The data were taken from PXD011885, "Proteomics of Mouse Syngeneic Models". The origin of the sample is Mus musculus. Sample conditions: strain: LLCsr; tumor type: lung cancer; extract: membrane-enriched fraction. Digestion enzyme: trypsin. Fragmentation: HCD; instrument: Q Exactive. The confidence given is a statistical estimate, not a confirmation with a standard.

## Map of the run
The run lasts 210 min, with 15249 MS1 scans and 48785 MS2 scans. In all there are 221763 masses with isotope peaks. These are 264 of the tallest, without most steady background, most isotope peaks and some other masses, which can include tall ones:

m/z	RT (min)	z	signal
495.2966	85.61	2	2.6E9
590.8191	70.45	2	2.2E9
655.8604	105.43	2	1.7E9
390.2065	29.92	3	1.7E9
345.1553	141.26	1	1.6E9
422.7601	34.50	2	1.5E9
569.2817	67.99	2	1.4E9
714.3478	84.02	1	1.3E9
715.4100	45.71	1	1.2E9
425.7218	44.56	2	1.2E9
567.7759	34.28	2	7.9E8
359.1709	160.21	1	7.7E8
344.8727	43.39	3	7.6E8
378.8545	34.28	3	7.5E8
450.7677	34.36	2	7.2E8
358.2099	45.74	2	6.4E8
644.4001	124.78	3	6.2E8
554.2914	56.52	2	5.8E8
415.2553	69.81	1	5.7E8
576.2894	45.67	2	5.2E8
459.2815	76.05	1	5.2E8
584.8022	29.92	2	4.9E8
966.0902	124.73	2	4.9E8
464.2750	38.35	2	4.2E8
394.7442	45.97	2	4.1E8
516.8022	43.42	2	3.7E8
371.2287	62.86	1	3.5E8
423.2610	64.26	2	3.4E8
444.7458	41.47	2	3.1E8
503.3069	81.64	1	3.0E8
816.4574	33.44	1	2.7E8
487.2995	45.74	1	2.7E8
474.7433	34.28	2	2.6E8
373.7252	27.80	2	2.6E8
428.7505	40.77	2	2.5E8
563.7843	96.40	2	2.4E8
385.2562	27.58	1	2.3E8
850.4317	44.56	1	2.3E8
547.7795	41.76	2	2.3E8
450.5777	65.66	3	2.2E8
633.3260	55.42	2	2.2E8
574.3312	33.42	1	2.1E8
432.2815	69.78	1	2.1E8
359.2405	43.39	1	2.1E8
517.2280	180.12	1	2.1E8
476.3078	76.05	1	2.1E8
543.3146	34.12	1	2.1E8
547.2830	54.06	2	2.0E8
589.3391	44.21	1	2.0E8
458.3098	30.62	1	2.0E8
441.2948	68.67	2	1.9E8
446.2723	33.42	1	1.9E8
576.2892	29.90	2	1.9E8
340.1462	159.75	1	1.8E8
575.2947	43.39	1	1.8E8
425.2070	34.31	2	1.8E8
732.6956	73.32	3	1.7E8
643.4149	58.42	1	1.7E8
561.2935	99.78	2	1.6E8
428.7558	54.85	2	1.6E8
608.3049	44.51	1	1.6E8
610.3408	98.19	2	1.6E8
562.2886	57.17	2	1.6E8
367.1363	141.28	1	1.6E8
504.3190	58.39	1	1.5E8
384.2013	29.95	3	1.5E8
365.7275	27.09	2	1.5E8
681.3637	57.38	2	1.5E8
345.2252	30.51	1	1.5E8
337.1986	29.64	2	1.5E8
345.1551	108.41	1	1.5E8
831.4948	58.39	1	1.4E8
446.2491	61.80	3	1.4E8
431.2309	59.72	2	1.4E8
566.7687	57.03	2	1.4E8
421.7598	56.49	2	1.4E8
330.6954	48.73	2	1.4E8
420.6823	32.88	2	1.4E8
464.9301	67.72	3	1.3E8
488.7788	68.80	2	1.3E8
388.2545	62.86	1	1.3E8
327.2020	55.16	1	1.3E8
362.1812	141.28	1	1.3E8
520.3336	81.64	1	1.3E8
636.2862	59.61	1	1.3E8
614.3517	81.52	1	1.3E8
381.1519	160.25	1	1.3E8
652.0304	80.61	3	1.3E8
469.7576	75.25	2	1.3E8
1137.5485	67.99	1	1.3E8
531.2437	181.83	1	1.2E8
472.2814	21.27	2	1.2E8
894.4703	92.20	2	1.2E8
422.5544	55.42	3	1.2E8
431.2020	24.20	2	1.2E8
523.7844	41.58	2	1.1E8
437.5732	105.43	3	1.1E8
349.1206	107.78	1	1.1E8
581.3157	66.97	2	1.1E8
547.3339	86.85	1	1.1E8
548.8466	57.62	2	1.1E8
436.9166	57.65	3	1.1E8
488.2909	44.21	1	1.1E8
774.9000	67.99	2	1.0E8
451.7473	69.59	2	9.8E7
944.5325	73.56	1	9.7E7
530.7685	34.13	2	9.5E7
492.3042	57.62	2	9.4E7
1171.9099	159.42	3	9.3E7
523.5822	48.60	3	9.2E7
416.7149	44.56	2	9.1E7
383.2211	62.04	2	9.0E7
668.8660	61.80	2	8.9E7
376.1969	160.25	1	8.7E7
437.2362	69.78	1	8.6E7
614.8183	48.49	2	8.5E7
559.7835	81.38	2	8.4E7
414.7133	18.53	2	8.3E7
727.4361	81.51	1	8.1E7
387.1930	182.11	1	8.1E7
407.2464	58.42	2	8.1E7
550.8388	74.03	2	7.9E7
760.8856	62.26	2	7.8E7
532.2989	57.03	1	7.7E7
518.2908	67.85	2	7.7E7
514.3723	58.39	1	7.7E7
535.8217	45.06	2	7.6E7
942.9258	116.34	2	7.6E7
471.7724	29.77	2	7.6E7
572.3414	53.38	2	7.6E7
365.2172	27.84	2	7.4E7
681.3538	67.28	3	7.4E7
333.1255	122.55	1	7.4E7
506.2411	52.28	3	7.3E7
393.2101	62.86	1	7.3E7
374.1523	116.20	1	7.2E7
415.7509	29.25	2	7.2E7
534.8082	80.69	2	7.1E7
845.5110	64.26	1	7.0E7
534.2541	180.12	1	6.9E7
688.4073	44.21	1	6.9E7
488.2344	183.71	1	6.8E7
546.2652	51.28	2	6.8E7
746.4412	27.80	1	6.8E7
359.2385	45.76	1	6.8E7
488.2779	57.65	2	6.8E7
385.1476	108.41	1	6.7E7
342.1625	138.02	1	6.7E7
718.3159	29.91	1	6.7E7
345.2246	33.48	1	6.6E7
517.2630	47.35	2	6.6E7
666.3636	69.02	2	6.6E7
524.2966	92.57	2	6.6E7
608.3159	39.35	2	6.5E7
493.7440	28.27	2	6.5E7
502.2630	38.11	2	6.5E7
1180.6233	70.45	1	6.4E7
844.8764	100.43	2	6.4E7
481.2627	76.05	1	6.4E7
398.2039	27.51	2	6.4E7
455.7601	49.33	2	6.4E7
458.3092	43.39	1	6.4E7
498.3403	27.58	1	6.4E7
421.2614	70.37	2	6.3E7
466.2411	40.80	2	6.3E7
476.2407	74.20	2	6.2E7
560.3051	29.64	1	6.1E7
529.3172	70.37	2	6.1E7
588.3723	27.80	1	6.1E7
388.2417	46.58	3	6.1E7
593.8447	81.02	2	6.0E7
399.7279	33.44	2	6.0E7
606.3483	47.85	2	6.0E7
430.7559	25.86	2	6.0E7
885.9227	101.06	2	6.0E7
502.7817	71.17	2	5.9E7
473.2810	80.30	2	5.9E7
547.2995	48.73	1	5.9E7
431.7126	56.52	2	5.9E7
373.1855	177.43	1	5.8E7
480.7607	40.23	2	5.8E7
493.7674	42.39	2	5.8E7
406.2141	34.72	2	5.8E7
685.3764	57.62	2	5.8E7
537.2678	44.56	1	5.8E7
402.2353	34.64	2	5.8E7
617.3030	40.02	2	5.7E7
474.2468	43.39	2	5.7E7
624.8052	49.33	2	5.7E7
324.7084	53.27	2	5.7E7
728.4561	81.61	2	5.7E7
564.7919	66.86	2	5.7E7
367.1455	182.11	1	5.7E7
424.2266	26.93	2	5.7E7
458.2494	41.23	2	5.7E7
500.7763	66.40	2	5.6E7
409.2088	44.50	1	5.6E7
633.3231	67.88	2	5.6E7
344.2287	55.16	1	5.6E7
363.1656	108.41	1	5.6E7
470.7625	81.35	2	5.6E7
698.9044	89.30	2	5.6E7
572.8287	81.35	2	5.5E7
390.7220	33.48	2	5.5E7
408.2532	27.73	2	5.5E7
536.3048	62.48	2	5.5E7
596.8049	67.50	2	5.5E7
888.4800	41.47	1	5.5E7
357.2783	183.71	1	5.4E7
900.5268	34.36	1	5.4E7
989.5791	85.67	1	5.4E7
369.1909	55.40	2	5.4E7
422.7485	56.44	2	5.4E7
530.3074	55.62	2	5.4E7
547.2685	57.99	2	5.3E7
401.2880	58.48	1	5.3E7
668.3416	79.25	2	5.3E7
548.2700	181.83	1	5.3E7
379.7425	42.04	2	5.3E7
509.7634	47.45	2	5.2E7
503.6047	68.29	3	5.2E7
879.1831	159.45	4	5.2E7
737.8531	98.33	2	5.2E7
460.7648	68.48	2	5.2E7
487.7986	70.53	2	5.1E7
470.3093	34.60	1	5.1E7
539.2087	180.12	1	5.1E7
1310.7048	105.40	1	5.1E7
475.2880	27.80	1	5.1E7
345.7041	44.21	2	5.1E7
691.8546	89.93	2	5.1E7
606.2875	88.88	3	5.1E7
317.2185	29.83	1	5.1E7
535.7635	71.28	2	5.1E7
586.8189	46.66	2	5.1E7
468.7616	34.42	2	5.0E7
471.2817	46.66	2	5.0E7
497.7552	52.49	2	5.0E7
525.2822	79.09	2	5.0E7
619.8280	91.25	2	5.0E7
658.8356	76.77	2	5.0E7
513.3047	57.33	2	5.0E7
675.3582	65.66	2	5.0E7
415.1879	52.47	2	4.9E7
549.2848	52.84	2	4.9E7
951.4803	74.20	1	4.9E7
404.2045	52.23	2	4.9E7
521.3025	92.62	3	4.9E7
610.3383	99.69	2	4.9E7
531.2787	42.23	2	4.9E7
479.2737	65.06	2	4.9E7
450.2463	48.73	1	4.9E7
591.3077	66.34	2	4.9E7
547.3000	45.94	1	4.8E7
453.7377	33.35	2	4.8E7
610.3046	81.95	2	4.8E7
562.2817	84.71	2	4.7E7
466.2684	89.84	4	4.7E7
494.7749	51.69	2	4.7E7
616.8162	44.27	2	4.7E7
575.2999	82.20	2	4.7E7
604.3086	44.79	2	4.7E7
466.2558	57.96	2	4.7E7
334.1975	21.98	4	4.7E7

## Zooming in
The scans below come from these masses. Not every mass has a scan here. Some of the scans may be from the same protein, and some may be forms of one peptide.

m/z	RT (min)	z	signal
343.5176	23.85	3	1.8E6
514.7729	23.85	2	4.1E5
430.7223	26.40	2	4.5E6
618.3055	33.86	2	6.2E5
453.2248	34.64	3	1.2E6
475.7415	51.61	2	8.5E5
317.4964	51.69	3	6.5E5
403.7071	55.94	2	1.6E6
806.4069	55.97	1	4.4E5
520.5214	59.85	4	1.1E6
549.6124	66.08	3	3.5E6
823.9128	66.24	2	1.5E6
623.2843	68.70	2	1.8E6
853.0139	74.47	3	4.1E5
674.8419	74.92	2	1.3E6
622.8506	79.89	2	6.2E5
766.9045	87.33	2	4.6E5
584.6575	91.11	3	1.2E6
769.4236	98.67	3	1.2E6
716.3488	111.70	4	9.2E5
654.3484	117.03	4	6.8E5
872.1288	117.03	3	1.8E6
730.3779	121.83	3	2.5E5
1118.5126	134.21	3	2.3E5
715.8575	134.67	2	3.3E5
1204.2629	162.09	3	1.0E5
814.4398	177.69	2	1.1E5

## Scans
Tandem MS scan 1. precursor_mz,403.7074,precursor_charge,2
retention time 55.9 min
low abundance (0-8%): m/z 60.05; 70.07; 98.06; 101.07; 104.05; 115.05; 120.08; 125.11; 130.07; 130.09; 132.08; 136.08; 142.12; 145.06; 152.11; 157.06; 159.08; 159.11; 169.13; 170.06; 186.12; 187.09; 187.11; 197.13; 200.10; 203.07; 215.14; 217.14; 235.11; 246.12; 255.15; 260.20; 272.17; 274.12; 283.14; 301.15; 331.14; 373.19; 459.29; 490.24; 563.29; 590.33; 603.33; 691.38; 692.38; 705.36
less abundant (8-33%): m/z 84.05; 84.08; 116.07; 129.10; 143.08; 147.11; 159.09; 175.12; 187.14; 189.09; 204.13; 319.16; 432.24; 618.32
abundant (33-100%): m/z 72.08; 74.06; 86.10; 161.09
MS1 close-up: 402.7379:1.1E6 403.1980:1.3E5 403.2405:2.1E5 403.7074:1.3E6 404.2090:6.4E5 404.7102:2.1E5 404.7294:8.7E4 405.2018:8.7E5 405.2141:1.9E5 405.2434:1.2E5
Best candidate: TSWLDGK (confidence 0.99)
Protein: Peptidyl-prolyl cis-trans isomerase B (Ppib, P24369)
Ion assignments: 60.05 = immonium S | 74.06 = a1 | 84.08 = immonium K-NH3 | 86.10 = immonium L/I | 129.10 = y1-H2O | 130.09 = y1-NH3 | 147.11 = y1 | 159.09 = immonium W | 161.09 = a2 | 186.12 = y2-H2O | 187.11 = y2-NH3 | 189.09 = b2 | 204.13 = y2 | 246.12 = int SW-CO | 274.12 = int SW | 301.15 = y3-H2O | 319.16 = y3 | 432.24 = y4 | 618.32 = y5 | 705.36 = y6

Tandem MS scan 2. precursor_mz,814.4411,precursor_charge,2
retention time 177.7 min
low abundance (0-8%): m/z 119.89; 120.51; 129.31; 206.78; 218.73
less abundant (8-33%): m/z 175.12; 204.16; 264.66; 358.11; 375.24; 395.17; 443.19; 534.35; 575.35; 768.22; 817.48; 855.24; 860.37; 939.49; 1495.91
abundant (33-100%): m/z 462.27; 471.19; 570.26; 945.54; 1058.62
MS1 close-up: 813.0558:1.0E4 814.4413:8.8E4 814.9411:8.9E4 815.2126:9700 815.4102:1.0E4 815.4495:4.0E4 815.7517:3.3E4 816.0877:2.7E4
Best candidate: C(+39.99)VDLVIQELISTVR (confidence 0.70)
Protein: Dynamin-2 (Dnm2, P39054), if the peptide is right
Ion assignments: 175.12 = y1 | 358.11 = b3 | 375.24 = y3 | 443.19 = a4 | 462.27 = y4 | 471.19 = b4 | 570.26 = b5 | 575.35 = y5 | 817.48 = y7 | 945.54 = y8 | 1058.62 = y9

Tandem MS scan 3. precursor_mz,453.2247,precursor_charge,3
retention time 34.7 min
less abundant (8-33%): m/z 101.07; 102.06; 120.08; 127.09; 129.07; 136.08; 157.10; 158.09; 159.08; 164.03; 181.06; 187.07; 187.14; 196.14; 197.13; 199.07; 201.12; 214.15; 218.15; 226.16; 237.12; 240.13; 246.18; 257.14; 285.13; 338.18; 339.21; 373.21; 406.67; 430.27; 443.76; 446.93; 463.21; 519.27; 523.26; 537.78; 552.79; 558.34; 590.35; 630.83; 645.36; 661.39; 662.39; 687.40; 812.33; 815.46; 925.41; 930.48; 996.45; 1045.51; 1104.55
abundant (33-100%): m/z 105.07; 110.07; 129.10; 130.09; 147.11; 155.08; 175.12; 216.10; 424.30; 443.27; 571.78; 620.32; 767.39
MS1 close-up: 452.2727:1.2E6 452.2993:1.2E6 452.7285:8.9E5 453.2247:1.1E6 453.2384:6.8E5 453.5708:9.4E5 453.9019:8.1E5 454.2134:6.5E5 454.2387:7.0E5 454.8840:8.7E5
Best candidate: SQPGPC(+57.02)RDEIAK (confidence 0.90)
Protein: A-kinase anchor protein 1, mitochondrial (Akap1, O08715)
Ion assignments: 101.07 = immonium Q | 102.06 = immonium E | 129.10 = y1-H2O | 130.09 = y1-NH3 | 147.11 = y1 | 199.07 = b2-NH3 | 201.12 = y2-NH3 | 216.10 = b2 | 218.15 = y2 | 523.26 = y9++ | 571.78 = y10++ | 1045.51 = y9

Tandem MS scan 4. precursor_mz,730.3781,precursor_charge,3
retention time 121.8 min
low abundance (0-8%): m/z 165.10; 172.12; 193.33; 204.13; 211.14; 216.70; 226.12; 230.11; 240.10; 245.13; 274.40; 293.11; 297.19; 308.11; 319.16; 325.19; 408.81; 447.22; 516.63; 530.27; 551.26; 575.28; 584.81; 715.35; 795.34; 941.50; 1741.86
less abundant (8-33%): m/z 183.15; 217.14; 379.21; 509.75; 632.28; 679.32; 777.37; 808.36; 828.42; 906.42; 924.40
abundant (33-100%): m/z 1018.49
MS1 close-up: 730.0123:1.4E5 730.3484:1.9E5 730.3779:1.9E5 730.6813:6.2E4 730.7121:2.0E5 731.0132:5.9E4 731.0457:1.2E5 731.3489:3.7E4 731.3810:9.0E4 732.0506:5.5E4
Best candidate: MIGQIDGLITQLETTQQDGK (confidence 0.99)
Protein: Mitochondrial proton/calcium exchanger protein (Letm1, Q9Z2I0)
Ion assignments: 204.13 = y2 | 217.14 = a2 | 245.13 = b2 | 319.16 = y3 | 447.22 = y4 | 575.28 = y5 | 715.35 = b7 | 777.37 = y7 | 828.42 = b8 | 906.42 = y8 | 941.50 = b9

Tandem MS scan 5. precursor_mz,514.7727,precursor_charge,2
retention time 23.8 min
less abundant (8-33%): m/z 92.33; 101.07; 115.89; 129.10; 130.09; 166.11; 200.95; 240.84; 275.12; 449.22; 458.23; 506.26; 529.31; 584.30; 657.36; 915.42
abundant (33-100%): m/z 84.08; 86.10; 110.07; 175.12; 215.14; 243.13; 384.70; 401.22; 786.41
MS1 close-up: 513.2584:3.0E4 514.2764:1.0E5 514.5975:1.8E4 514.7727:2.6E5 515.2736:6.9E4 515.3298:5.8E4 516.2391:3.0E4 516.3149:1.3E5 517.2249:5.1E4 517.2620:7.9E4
Best candidate: LEEQKPER (confidence 0.99)
Protein: Translationally-controlled tumor protein (Tpt1, P63028)
Ion assignments: 84.08 = immonium K-NH3 | 86.10 = immonium L/I | 101.07 = immonium Q | 175.12 = y1 | 215.14 = a2 | 243.13 = b2 | 384.70 = y6-H2O++ | 401.22 = y3 | 449.22 = y7-H2O++ | 458.23 = y7++ | 506.26 = prec-NH3++ | 529.31 = y4 | 657.36 = y5 | 786.41 = y6

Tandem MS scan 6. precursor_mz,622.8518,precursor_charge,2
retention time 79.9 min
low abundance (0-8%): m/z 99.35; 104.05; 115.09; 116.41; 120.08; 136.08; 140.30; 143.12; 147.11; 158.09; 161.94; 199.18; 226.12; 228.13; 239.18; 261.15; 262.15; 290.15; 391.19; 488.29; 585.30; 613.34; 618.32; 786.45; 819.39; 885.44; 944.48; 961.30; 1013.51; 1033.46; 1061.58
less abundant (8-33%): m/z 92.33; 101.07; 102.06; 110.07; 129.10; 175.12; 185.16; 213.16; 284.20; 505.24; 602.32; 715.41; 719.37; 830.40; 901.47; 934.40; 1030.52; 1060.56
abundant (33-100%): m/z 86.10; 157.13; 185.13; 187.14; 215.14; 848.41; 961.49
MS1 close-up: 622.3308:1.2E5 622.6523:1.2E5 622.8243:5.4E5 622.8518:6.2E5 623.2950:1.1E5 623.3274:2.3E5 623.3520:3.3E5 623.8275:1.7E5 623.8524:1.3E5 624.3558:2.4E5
Best candidate: ALVLETLNESR (confidence 0.90)
Protein: RUS family member 1 (Rusf1, Q91W34)
Ion assignments: 86.10 = immonium L/I | 102.06 = immonium E | 157.13 = a2 | 158.09 = y1-NH3 | 175.12 = y1 | 185.13 = b2 | 185.16 = int LV-CO | 213.16 = int LV | 228.13 = int LN | 262.15 = y2 | 284.20 = b3 | 391.19 = y3 | 505.24 = y4 | 618.32 = y5 | 719.37 = y6 | 830.40 = y7-H2O | 848.41 = y7 | 961.49 = y8 | 1060.56 = y9
Looks chimeric with: TLEDAINNLNK [z=2] - 147.11 = y1 | 215.14 = b2 | 261.15 = y2 | 602.32 = y5 | 715.41 = y6 | 786.45 = y7 | 901.47 = y8 | 1030.52 = y9

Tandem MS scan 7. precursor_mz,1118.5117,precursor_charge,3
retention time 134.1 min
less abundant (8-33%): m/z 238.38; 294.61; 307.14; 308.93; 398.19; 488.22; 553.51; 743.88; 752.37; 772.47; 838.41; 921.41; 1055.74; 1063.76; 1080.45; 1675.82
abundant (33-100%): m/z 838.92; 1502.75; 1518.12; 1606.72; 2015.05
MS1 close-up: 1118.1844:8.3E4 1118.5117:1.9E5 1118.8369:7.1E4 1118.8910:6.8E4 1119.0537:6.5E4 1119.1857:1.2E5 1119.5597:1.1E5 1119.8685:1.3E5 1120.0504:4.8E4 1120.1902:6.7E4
Best candidate: no confident match

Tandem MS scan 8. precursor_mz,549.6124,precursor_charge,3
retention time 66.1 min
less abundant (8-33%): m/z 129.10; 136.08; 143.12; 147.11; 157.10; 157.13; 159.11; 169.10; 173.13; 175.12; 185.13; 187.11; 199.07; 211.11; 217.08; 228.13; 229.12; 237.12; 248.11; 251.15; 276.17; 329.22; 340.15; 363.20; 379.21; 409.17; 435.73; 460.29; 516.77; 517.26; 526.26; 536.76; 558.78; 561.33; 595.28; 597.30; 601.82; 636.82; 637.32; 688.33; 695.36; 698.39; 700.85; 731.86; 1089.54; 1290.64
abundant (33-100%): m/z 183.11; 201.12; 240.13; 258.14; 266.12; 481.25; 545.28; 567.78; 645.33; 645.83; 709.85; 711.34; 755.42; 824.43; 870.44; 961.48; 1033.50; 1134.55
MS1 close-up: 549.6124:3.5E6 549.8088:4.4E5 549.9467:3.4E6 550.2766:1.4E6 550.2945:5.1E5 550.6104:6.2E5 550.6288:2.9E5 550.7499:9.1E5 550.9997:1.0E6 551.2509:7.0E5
Best candidate: EVESIGAHLNAYSTR (confidence 0.99)
Protein: Cytochrome b-c1 complex subunit 1, mitochondrial (Uqcrc1, Q9CZ13)
Ion assignments: 136.08 = immonium Y | 175.12 = y1 | 199.07 = int ES-H2O | 201.12 = a2 | 211.11 = b2-H2O | 217.08 = int ES | 228.13 = int LN | 229.12 = b2 | 240.13 = int SIG-H2O | 251.15 = int HL | 258.14 = int SIG | 266.12 = int GAH | 276.17 = y2 | 340.15 = b3-H2O | 363.20 = y3 | 379.21 = int IGAH | 481.25 = y8++ | 516.77 = y9++ | 526.26 = y4 | 536.76 = y10-NH3++ | 545.28 = y10++ | 597.30 = y5 | 601.82 = y11++ | 636.82 = y12-NH3++ | 637.32 = y12-NH3++ isotope | 645.33 = y12++ | 645.83 = y12++ isotope | 700.85 = y13-H2O++ | 709.85 = y13++ | 711.34 = y6 | 824.43 = y7 | 961.48 = y8 | 1089.54 = y10

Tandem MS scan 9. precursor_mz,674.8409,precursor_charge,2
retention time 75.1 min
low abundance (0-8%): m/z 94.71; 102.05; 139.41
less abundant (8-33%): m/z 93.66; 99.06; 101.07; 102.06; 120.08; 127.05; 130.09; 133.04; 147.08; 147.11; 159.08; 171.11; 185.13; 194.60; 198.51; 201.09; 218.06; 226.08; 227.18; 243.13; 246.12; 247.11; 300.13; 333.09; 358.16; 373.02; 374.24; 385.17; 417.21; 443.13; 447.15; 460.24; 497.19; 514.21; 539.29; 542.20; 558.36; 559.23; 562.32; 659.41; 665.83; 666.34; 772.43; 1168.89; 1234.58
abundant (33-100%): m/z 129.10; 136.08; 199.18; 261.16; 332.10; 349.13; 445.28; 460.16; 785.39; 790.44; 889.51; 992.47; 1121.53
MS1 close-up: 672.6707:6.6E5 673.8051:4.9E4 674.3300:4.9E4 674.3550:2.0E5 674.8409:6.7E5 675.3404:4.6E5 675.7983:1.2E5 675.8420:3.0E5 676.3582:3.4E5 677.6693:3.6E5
Best candidate: C(+57.02)GNQVMTLALNK (confidence 0.99)
Protein: Endoglin (Eng, Q63961)
Ion assignments: 101.07 = immonium Q | 129.10 = y1-H2O | 130.09 = y1-NH3 | 133.04 = a1 | 147.11 = y1 | 185.13 = int LA | 218.06 = b2 | 261.16 = y2 | 300.13 = int GNQ | 332.10 = b3 | 374.24 = y3 | 417.21 = int MTLA | 443.13 = b4-NH3 | 445.28 = y4 | 460.16 = b4 | 542.20 = b5-NH3 | 558.36 = y5 | 559.23 = b5 | 659.41 = y6 | 665.83 = prec-H2O++ | 772.43 = y7-H2O | 790.44 = y7 | 889.51 = y8

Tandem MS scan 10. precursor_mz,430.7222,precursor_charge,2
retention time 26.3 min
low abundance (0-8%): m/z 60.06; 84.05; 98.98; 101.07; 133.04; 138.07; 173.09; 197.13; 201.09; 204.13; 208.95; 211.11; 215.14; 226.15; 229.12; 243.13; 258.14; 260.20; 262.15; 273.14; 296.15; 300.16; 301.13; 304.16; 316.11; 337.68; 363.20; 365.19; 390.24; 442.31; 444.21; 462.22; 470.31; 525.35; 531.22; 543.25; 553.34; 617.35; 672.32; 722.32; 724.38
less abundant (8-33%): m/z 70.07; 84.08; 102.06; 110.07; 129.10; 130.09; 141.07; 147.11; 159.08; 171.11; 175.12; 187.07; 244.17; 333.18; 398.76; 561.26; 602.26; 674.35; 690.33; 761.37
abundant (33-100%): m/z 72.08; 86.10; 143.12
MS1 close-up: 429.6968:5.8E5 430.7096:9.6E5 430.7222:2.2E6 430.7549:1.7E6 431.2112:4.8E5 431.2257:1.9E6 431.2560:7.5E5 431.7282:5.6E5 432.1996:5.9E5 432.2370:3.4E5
Best candidate: VAEVEGEK (confidence 0.99)
Protein: Mitochondrial proton/calcium exchanger protein (Letm1, Q9Z2I0)
Ion assignments: 72.08 = immonium V | 84.05 = immonium E-H2O | 84.08 = immonium K-NH3 | 102.06 = immonium E | 129.10 = y1-H2O | 130.09 = y1-NH3 | 143.12 = a2 | 147.11 = y1 | 171.11 = b2 | 258.14 = y2-H2O | 300.16 = b3 | 316.11 = int EGE | 333.18 = y3 | 444.21 = y4-H2O | 462.22 = y4 | 672.32 = y6-H2O | 690.33 = y6 | 761.37 = y7

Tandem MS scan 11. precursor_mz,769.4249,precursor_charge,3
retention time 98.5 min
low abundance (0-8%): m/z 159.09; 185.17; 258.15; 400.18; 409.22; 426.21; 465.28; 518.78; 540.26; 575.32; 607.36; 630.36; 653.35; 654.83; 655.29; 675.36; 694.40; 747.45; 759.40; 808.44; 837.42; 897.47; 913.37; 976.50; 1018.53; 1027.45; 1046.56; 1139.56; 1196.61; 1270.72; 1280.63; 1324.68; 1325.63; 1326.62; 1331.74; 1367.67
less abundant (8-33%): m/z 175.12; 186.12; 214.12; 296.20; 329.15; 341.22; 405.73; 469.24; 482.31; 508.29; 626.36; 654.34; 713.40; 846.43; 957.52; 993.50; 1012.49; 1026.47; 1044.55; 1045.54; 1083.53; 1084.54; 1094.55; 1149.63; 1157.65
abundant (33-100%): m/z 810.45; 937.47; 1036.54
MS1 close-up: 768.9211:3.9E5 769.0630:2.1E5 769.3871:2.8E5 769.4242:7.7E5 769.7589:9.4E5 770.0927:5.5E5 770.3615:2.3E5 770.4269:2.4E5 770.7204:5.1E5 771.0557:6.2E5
Best candidate: VTAHVVSNEVIISFPSGSPPLR (confidence 0.99)
Protein: Endoglin (Eng, Q63961)
Ion assignments: 175.12 = y1 | 329.15 = int PSGS | 405.73 = y8++ | 409.22 = b4 | 465.28 = y4-NH3 | 469.24 = b9++ | 482.31 = y4 | 508.29 = b5 | 518.78 = b10++ | 575.32 = b11++ | 607.36 = b6 | 626.36 = y6 | 713.40 = y7 | 808.44 = b8 | 810.45 = y8 | 937.47 = b9 | 957.52 = y9 | 1018.53 = b10-H2O | 1036.54 = b10 | 1044.55 = y10 | 1149.63 = b11 | 1270.72 = y12 | 1331.74 = b13-H2O

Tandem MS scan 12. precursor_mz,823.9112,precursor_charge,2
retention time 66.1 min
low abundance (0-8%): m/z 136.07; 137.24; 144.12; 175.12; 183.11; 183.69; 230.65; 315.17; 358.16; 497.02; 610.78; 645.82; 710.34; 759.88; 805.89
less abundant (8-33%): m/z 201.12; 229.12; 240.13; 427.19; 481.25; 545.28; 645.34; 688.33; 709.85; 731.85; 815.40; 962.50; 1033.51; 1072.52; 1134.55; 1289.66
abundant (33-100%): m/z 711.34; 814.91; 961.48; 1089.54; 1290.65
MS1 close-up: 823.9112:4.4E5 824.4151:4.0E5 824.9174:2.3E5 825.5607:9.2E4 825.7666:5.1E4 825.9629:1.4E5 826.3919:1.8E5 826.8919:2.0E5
Same neutral mass as scan 8, in a different charge state and at about the same time. The peaks in common include that scan's y1, y6, y8, y8++, y10, y10++, y12++ and y13++.
Best candidate: EVESIGAHLNAYSTR (confidence 0.90)
Protein: Cytochrome b-c1 complex subunit 1, mitochondrial (Uqcrc1, Q9CZ13)
Ion assignments: 136.07 = immonium Y | 175.12 = y1 | 201.12 = a2 | 229.12 = b2 | 358.16 = b3 | 427.19 = b4-H2O | 481.25 = y8++ | 545.28 = y10++ | 645.34 = y12++ | 709.85 = y13++ | 711.34 = y6 | 814.91 = prec-H2O++ | 815.40 = prec-NH3++ | 961.48 = y8 | 1033.51 = b10-NH3 | 1072.52 = y10-NH3 | 1089.54 = y10 | 1289.66 = y12

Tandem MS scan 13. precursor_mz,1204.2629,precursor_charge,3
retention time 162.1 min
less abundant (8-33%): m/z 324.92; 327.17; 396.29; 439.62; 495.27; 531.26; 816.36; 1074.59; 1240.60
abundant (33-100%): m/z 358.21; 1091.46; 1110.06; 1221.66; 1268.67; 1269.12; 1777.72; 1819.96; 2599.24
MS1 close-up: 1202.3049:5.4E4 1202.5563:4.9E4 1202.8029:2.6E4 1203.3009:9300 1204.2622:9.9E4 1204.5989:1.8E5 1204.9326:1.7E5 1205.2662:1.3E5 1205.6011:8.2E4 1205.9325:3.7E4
Best candidate: SAC(+57.02)VLVSDMLGSATGDVQPAMDAIASLAAAELHPGGK (confidence 0.60)
Protein: Pumilio homolog 3 (Pum3, Q8BKS9), if the peptide is right
Ion assignments: 358.21 = y4 | 495.27 = y5 | 531.26 = b5 | 1110.06 = y23++ | 1221.66 = y13 | 1819.96 = y19

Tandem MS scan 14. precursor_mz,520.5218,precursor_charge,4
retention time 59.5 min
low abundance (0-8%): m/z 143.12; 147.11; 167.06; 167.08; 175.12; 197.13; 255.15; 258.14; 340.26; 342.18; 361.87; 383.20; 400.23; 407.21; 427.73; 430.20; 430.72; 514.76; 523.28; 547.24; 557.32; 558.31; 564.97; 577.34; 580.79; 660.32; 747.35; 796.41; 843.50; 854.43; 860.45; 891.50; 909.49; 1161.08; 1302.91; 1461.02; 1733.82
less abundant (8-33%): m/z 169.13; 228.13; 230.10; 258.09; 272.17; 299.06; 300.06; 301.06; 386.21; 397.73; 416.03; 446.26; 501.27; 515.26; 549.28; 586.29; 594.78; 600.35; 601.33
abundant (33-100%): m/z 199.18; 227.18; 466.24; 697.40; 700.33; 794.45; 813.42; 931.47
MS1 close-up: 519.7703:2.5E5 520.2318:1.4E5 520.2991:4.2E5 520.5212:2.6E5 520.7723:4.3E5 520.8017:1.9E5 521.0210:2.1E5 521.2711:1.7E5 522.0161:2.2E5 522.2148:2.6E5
Best candidate: NSAHHISLAPC(+57.02)PPPVTPQR (confidence 0.95)
Protein: A-kinase anchor protein 1, mitochondrial (Akap1, O08715)
Ion assignments: 175.12 = y1 | 383.20 = y3-NH3 | 397.73 = y7++ | 400.23 = y3 | 430.72 = b8++ | 446.26 = y8++ | 466.24 = b9++ | 501.27 = y4 | 514.76 = b10++ | 547.24 = b5 | 594.78 = b11++ | 600.35 = y5 | 660.32 = b6 | 697.40 = y6 | 747.35 = b7 | 794.45 = y7 | 860.45 = b8 | 891.50 = y8 | 931.47 = b9

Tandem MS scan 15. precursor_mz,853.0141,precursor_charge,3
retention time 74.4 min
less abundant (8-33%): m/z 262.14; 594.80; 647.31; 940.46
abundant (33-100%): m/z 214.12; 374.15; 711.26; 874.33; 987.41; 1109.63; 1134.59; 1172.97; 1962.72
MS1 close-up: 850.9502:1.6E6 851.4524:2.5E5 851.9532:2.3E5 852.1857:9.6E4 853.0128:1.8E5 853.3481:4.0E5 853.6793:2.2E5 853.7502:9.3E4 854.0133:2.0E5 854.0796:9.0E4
Best candidate: VNC(+57.02)IQWHQDNDC(+57.02)LYSC(+57.02)SDDK (confidence 0.90)
Protein: WD repeat-containing protein 43 (Wdr43, Q6ZQL4)
Ion assignments: 214.12 = b2 | 262.14 = y2 | 374.15 = b3 | 711.26 = y6 | 874.33 = y7 | 987.41 = y8

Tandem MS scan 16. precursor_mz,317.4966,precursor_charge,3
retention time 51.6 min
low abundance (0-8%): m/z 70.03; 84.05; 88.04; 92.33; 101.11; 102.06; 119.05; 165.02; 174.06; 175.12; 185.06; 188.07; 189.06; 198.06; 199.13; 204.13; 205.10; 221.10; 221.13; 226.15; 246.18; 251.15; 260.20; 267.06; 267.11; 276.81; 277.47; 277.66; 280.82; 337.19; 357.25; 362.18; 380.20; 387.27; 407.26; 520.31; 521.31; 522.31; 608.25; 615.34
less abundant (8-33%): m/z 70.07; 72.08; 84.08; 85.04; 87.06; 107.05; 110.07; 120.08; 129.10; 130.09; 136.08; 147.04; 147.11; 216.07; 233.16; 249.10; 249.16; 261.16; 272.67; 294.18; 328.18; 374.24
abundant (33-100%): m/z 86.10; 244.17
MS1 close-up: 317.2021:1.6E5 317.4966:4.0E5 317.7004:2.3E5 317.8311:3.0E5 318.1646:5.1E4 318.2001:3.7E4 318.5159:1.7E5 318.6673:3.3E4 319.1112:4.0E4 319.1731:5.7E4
Best candidate: NYEHLFK (confidence 0.99)
Protein: Mitochondrial import inner membrane translocase subunit TIM16 (Pam16, Q9CQV1)
Ion assignments: 84.05 = immonium E-H2O | 84.08 = immonium K-NH3 | 86.10 = immonium L/I | 87.06 = a1 | 101.11 = immonium K | 102.06 = immonium E | 110.07 = immonium H | 120.08 = immonium F | 129.10 = y1-H2O | 130.09 = y1-NH3 | 136.08 = immonium Y | 147.11 = y1 | 204.13 = y3++ | 249.10 = int EH-H2O | 251.15 = int HL | 267.11 = int EH | 272.67 = y4++ | 294.18 = y2 | 328.18 = y5-H2O++ | 337.19 = y5++ | 407.26 = y3

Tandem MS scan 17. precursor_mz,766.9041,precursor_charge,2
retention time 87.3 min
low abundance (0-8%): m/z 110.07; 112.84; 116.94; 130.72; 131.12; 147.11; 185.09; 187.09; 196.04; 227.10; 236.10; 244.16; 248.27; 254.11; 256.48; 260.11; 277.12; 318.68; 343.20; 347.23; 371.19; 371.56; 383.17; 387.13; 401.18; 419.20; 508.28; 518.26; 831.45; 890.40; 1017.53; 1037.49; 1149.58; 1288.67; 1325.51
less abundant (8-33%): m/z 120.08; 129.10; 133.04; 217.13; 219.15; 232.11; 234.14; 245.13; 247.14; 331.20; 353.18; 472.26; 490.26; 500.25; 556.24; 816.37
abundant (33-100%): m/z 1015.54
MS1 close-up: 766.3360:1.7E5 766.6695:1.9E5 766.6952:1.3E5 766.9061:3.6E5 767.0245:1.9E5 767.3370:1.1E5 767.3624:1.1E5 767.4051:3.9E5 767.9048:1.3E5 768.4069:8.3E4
Best candidate: FPSSVPSGAQDLISK (confidence 0.99)
Protein: Aurora kinase B (Aurkb, O70126)
Ion assignments: 120.08 = immonium F | 129.10 = y1-H2O | 147.11 = y1 | 185.09 = int PS | 217.13 = a2 | 234.14 = y2 | 245.13 = b2 | 347.23 = y3 | 371.19 = int PSSV | 401.18 = b4-H2O | 419.20 = b4 | 490.26 = a5 | 500.25 = b5-H2O | 508.28 = y10++ | 518.26 = b5 | 556.24 = int PSGAQD | 831.45 = y8 | 1015.54 = y10 | 1288.67 = y13

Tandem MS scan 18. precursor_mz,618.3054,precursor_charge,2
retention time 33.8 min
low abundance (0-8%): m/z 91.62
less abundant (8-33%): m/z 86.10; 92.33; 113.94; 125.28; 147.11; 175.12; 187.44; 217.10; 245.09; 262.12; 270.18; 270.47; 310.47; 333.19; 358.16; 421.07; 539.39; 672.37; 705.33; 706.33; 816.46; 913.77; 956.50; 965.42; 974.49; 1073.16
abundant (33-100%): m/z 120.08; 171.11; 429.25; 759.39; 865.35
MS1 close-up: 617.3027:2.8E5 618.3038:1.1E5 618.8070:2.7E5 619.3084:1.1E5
Best candidate: FNSQSTAAPGQK (confidence 0.90)
Protein: Aurora kinase B (Aurkb, O70126)
Ion assignments: 120.08 = immonium F | 147.11 = y1 | 245.09 = b2-NH3 | 262.12 = b2 | 429.25 = y4 | 672.37 = y7 | 759.39 = y8 | 974.49 = y10

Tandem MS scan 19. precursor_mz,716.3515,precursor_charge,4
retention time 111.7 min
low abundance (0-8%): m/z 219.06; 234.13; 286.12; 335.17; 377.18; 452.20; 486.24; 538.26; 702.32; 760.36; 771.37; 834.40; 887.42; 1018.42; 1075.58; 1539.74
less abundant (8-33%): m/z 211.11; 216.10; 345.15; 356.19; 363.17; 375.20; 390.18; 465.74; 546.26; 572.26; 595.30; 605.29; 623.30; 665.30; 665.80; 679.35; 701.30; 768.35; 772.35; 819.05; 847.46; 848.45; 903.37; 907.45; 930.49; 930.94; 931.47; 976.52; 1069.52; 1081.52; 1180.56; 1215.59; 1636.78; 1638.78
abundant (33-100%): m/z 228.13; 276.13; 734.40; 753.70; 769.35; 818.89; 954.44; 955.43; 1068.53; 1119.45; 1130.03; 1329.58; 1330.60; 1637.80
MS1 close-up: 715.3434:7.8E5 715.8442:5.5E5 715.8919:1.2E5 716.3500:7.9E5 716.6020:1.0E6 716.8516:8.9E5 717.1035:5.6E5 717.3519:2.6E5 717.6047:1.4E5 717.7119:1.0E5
Best candidate: INFQTPGMLSHPPIPITDMAEHMER (confidence 0.99)
Protein: Receptor-type tyrosine-protein phosphatase S (Ptprs, B0V2N1)
Ion assignments: 211.11 = b2-NH3 | 228.13 = b2 | 276.13 = int FQ | 286.12 = int PGM | 375.20 = b3 | 377.18 = int FQT | 390.18 = int NFQ | 452.20 = y7++ | 486.24 = b4-NH3 | 546.26 = y14+++ | 572.26 = y4 | 605.29 = b11-NH3++ | 623.30 = int PGMLSH | 665.30 = y11++ | 665.80 = y11++ isotope | 701.30 = y5 | 702.32 = y18+++ | 753.70 = y20+++ | 772.35 = y6 | 818.89 = y14++ | 887.42 = y15++ | 903.37 = y7 | 930.94 = y16++ | 1018.42 = y8 | 1081.52 = y19++ | 1119.45 = y9 | 1130.03 = y20++ | 1180.56 = y21++ | 1329.58 = y11 | 1539.74 = y13 | 1636.78 = y14

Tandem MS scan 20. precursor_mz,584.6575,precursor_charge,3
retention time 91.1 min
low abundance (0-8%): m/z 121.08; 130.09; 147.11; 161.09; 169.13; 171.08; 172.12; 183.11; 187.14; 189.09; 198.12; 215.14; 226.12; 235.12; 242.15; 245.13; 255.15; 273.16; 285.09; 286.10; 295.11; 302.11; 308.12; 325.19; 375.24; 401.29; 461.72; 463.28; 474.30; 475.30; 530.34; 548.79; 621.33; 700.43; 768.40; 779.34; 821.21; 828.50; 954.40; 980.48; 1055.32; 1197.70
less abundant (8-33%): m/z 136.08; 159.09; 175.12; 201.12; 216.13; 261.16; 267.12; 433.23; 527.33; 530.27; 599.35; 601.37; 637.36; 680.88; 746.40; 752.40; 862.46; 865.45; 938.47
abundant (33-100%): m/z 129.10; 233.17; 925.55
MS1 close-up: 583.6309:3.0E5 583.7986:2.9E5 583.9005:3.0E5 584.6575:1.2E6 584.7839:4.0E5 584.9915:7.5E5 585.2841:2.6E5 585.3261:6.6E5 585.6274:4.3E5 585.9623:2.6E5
Best candidate: FLMYGSKPQVAEIIR (confidence 0.99)
Protein: Pumilio homolog 3 (Pum3, Q8BKS9)
Ion assignments: 136.08 = immonium Y | 175.12 = y1 | 198.12 = int PQ-CO | 216.13 = int SK | 226.12 = int PQ | 233.17 = a2 | 245.13 = int LM | 255.15 = int GSK-H2O | 261.16 = b2 | 267.12 = int MY-CO | 273.16 = int GSK | 295.11 = int MY | 308.12 = int YGS | 325.19 = int PQV | 401.29 = y3 | 463.28 = y8++ | 527.33 = y9++ | 530.34 = y4 | 599.35 = y11++ | 601.37 = y5 | 680.88 = y12++ | 700.43 = y6 | 746.40 = y13++ | 828.50 = y7 | 925.55 = y8 | 1197.70 = y11

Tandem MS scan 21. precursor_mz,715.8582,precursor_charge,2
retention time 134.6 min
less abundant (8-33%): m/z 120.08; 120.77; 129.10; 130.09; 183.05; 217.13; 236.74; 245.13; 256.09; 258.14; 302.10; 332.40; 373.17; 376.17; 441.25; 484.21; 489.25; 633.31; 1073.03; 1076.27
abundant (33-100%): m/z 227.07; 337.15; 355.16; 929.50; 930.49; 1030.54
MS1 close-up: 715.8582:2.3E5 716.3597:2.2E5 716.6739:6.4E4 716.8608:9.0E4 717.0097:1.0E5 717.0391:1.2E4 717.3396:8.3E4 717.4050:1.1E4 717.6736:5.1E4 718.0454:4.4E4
Best candidate: EDGVTPFMIFFK (confidence 0.90)
Protein: Translationally-controlled tumor protein (Tpt1, P63028)
Ion assignments: 120.08 = immonium F | 129.10 = y1-H2O | 130.09 = y1-NH3 | 217.13 = int PF-CO | 227.07 = b2-H2O | 245.13 = int PF | 258.14 = int GVT | 302.10 = b3 | 376.17 = int PFM | 441.25 = y3 | 484.21 = b5-H2O | 489.25 = int PFMI | 929.50 = y7 | 1030.54 = y8

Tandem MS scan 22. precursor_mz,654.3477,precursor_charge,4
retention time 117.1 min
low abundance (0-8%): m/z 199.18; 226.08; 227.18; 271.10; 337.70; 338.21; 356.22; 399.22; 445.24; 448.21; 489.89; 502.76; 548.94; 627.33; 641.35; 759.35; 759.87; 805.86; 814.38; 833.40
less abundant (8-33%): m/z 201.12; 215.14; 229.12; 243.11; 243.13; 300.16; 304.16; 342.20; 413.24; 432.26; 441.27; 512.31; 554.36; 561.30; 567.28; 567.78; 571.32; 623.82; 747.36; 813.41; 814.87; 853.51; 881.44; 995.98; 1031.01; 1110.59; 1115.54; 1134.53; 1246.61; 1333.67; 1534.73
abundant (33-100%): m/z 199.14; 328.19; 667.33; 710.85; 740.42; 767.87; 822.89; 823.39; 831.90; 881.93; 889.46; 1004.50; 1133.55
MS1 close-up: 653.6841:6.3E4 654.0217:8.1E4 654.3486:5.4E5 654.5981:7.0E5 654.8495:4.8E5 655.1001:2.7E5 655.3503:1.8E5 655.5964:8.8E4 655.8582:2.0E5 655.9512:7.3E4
Best candidate: VVELLADIVQNSSLEDSQIEKER (confidence 0.99)
Protein: Cytochrome b-c1 complex subunit 1, mitochondrial (Uqcrc1, Q9CZ13)
Ion assignments: 199.14 = b2 | 199.18 = int LL-CO | 201.12 = int SL | 215.14 = int EL-CO | 227.18 = int LL | 229.12 = int VE | 243.11 = int QN | 243.13 = int EL | 300.16 = int LAD | 304.16 = y2 | 328.19 = b3 | 337.70 = y5++ | 338.21 = int ELL-H2O | 342.20 = int VEL | 356.22 = int ELL | 399.22 = int ADIV | 413.24 = int LLAD | 432.26 = y3 | 441.27 = b4 | 445.24 = y7++ | 502.76 = y8++ | 554.36 = b5 | 561.30 = y4 | 567.28 = y9++ | 567.78 = y9++ isotope | 623.82 = y10++ | 667.33 = y11++ | 710.85 = y12++ | 740.42 = b7 | 759.35 = y13-NH3++ | 767.87 = y13++ | 822.89 = y14-H2O++ | 823.39 = y14-NH3++ | 831.90 = y14++ | 853.51 = b8 | 881.44 = y15++ | 881.93 = y15++ isotope | 889.46 = y7 | 1004.50 = y8 | 1031.01 = y18++ | 1115.54 = y9-H2O | 1133.55 = y9 | 1246.61 = y10 | 1333.67 = y11 | 1534.73 = y13

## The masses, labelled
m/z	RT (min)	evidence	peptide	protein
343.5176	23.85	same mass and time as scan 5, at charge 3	LEEQKPER	Tpt1
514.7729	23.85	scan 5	LEEQKPER	Tpt1
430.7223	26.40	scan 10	VAEVEGEK	Letm1
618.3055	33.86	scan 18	FNSQSTAAPGQK	Aurkb
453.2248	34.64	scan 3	SQPGPC(+57.02)RDEIAK	Akap1
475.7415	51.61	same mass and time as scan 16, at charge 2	NYEHLFK	Pam16
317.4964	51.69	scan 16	NYEHLFK	Pam16
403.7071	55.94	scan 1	TSWLDGK	Ppib
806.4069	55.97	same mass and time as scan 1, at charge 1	TSWLDGK	Ppib
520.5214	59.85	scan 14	NSAHHISLAPC(+57.02)PPPVTPQR	Akap1
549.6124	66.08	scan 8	EVESIGAHLNAYSTR	Uqcrc1
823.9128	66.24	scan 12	EVESIGAHLNAYSTR	Uqcrc1
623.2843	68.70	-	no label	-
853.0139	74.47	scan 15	VNC(+57.02)IQWHQDNDC(+57.02)LYSC(+57.02)SDDK	Wdr43
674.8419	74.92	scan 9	C(+57.02)GNQVMTLALNK	Eng
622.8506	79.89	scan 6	ALVLETLNESR	Rusf1
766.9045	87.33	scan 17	FPSSVPSGAQDLISK	Aurkb
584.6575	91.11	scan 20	FLMYGSKPQVAEIIR	Pum3
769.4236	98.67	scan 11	VTAHVVSNEVIISFPSGSPPLR	Eng
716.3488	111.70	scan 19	INFQTPGMLSHPPIPITDMAEHMER	Ptprs
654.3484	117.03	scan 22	VVELLADIVQNSSLEDSQIEKER	Uqcrc1
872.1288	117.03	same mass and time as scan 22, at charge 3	VVELLADIVQNSSLEDSQIEKER	Uqcrc1
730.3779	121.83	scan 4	MIGQIDGLITQLETTQQDGK	Letm1
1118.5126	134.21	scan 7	no label	-
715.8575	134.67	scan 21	EDGVTPFMIFFK	Tpt1
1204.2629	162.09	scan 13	SAC(+57.02)VLVSDMLGSATGDVQPAMDAIASLAAAELHPGGK (uncertain)	Pum3, if the peptide is right
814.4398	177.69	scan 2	C(+39.99)VDLVIQELISTVR (uncertain)	Dnm2, if the peptide is right

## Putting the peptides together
- Scans 3 and 14: 2 peptides of A-kinase anchor protein 1, mitochondrial (Akap1, O08715). These scans cover residues 115-126 and 408-426 of its 857 residues.
- Scans 4 and 10: 2 peptides of Mitochondrial proton/calcium exchanger protein (Letm1, Q9Z2I0). These scans cover residues 451-458 and 614-633 of its 738 residues.
- Scans 5 and 21: 2 peptides of Translationally-controlled tumor protein (Tpt1, P63028). These scans cover residues 103-110 and 153-164 of its 172 residues.
- Scans 8, 12 and 22: 2 peptides of Cytochrome b-c1 complex subunit 1, mitochondrial (Uqcrc1, Q9CZ13). These scans cover residues 112-126 and 143-165 of its 480 residues.
- Scans 9 and 11: 2 peptides of Endoglin (Eng, Q63961). These scans cover residues 363-374 and 416-437 of its 653 residues.
- Scans 17 and 18: 2 peptides of Aurora kinase B (Aurkb, O70126). These scans cover residues 45-56 and 297-311 of its 345 residues.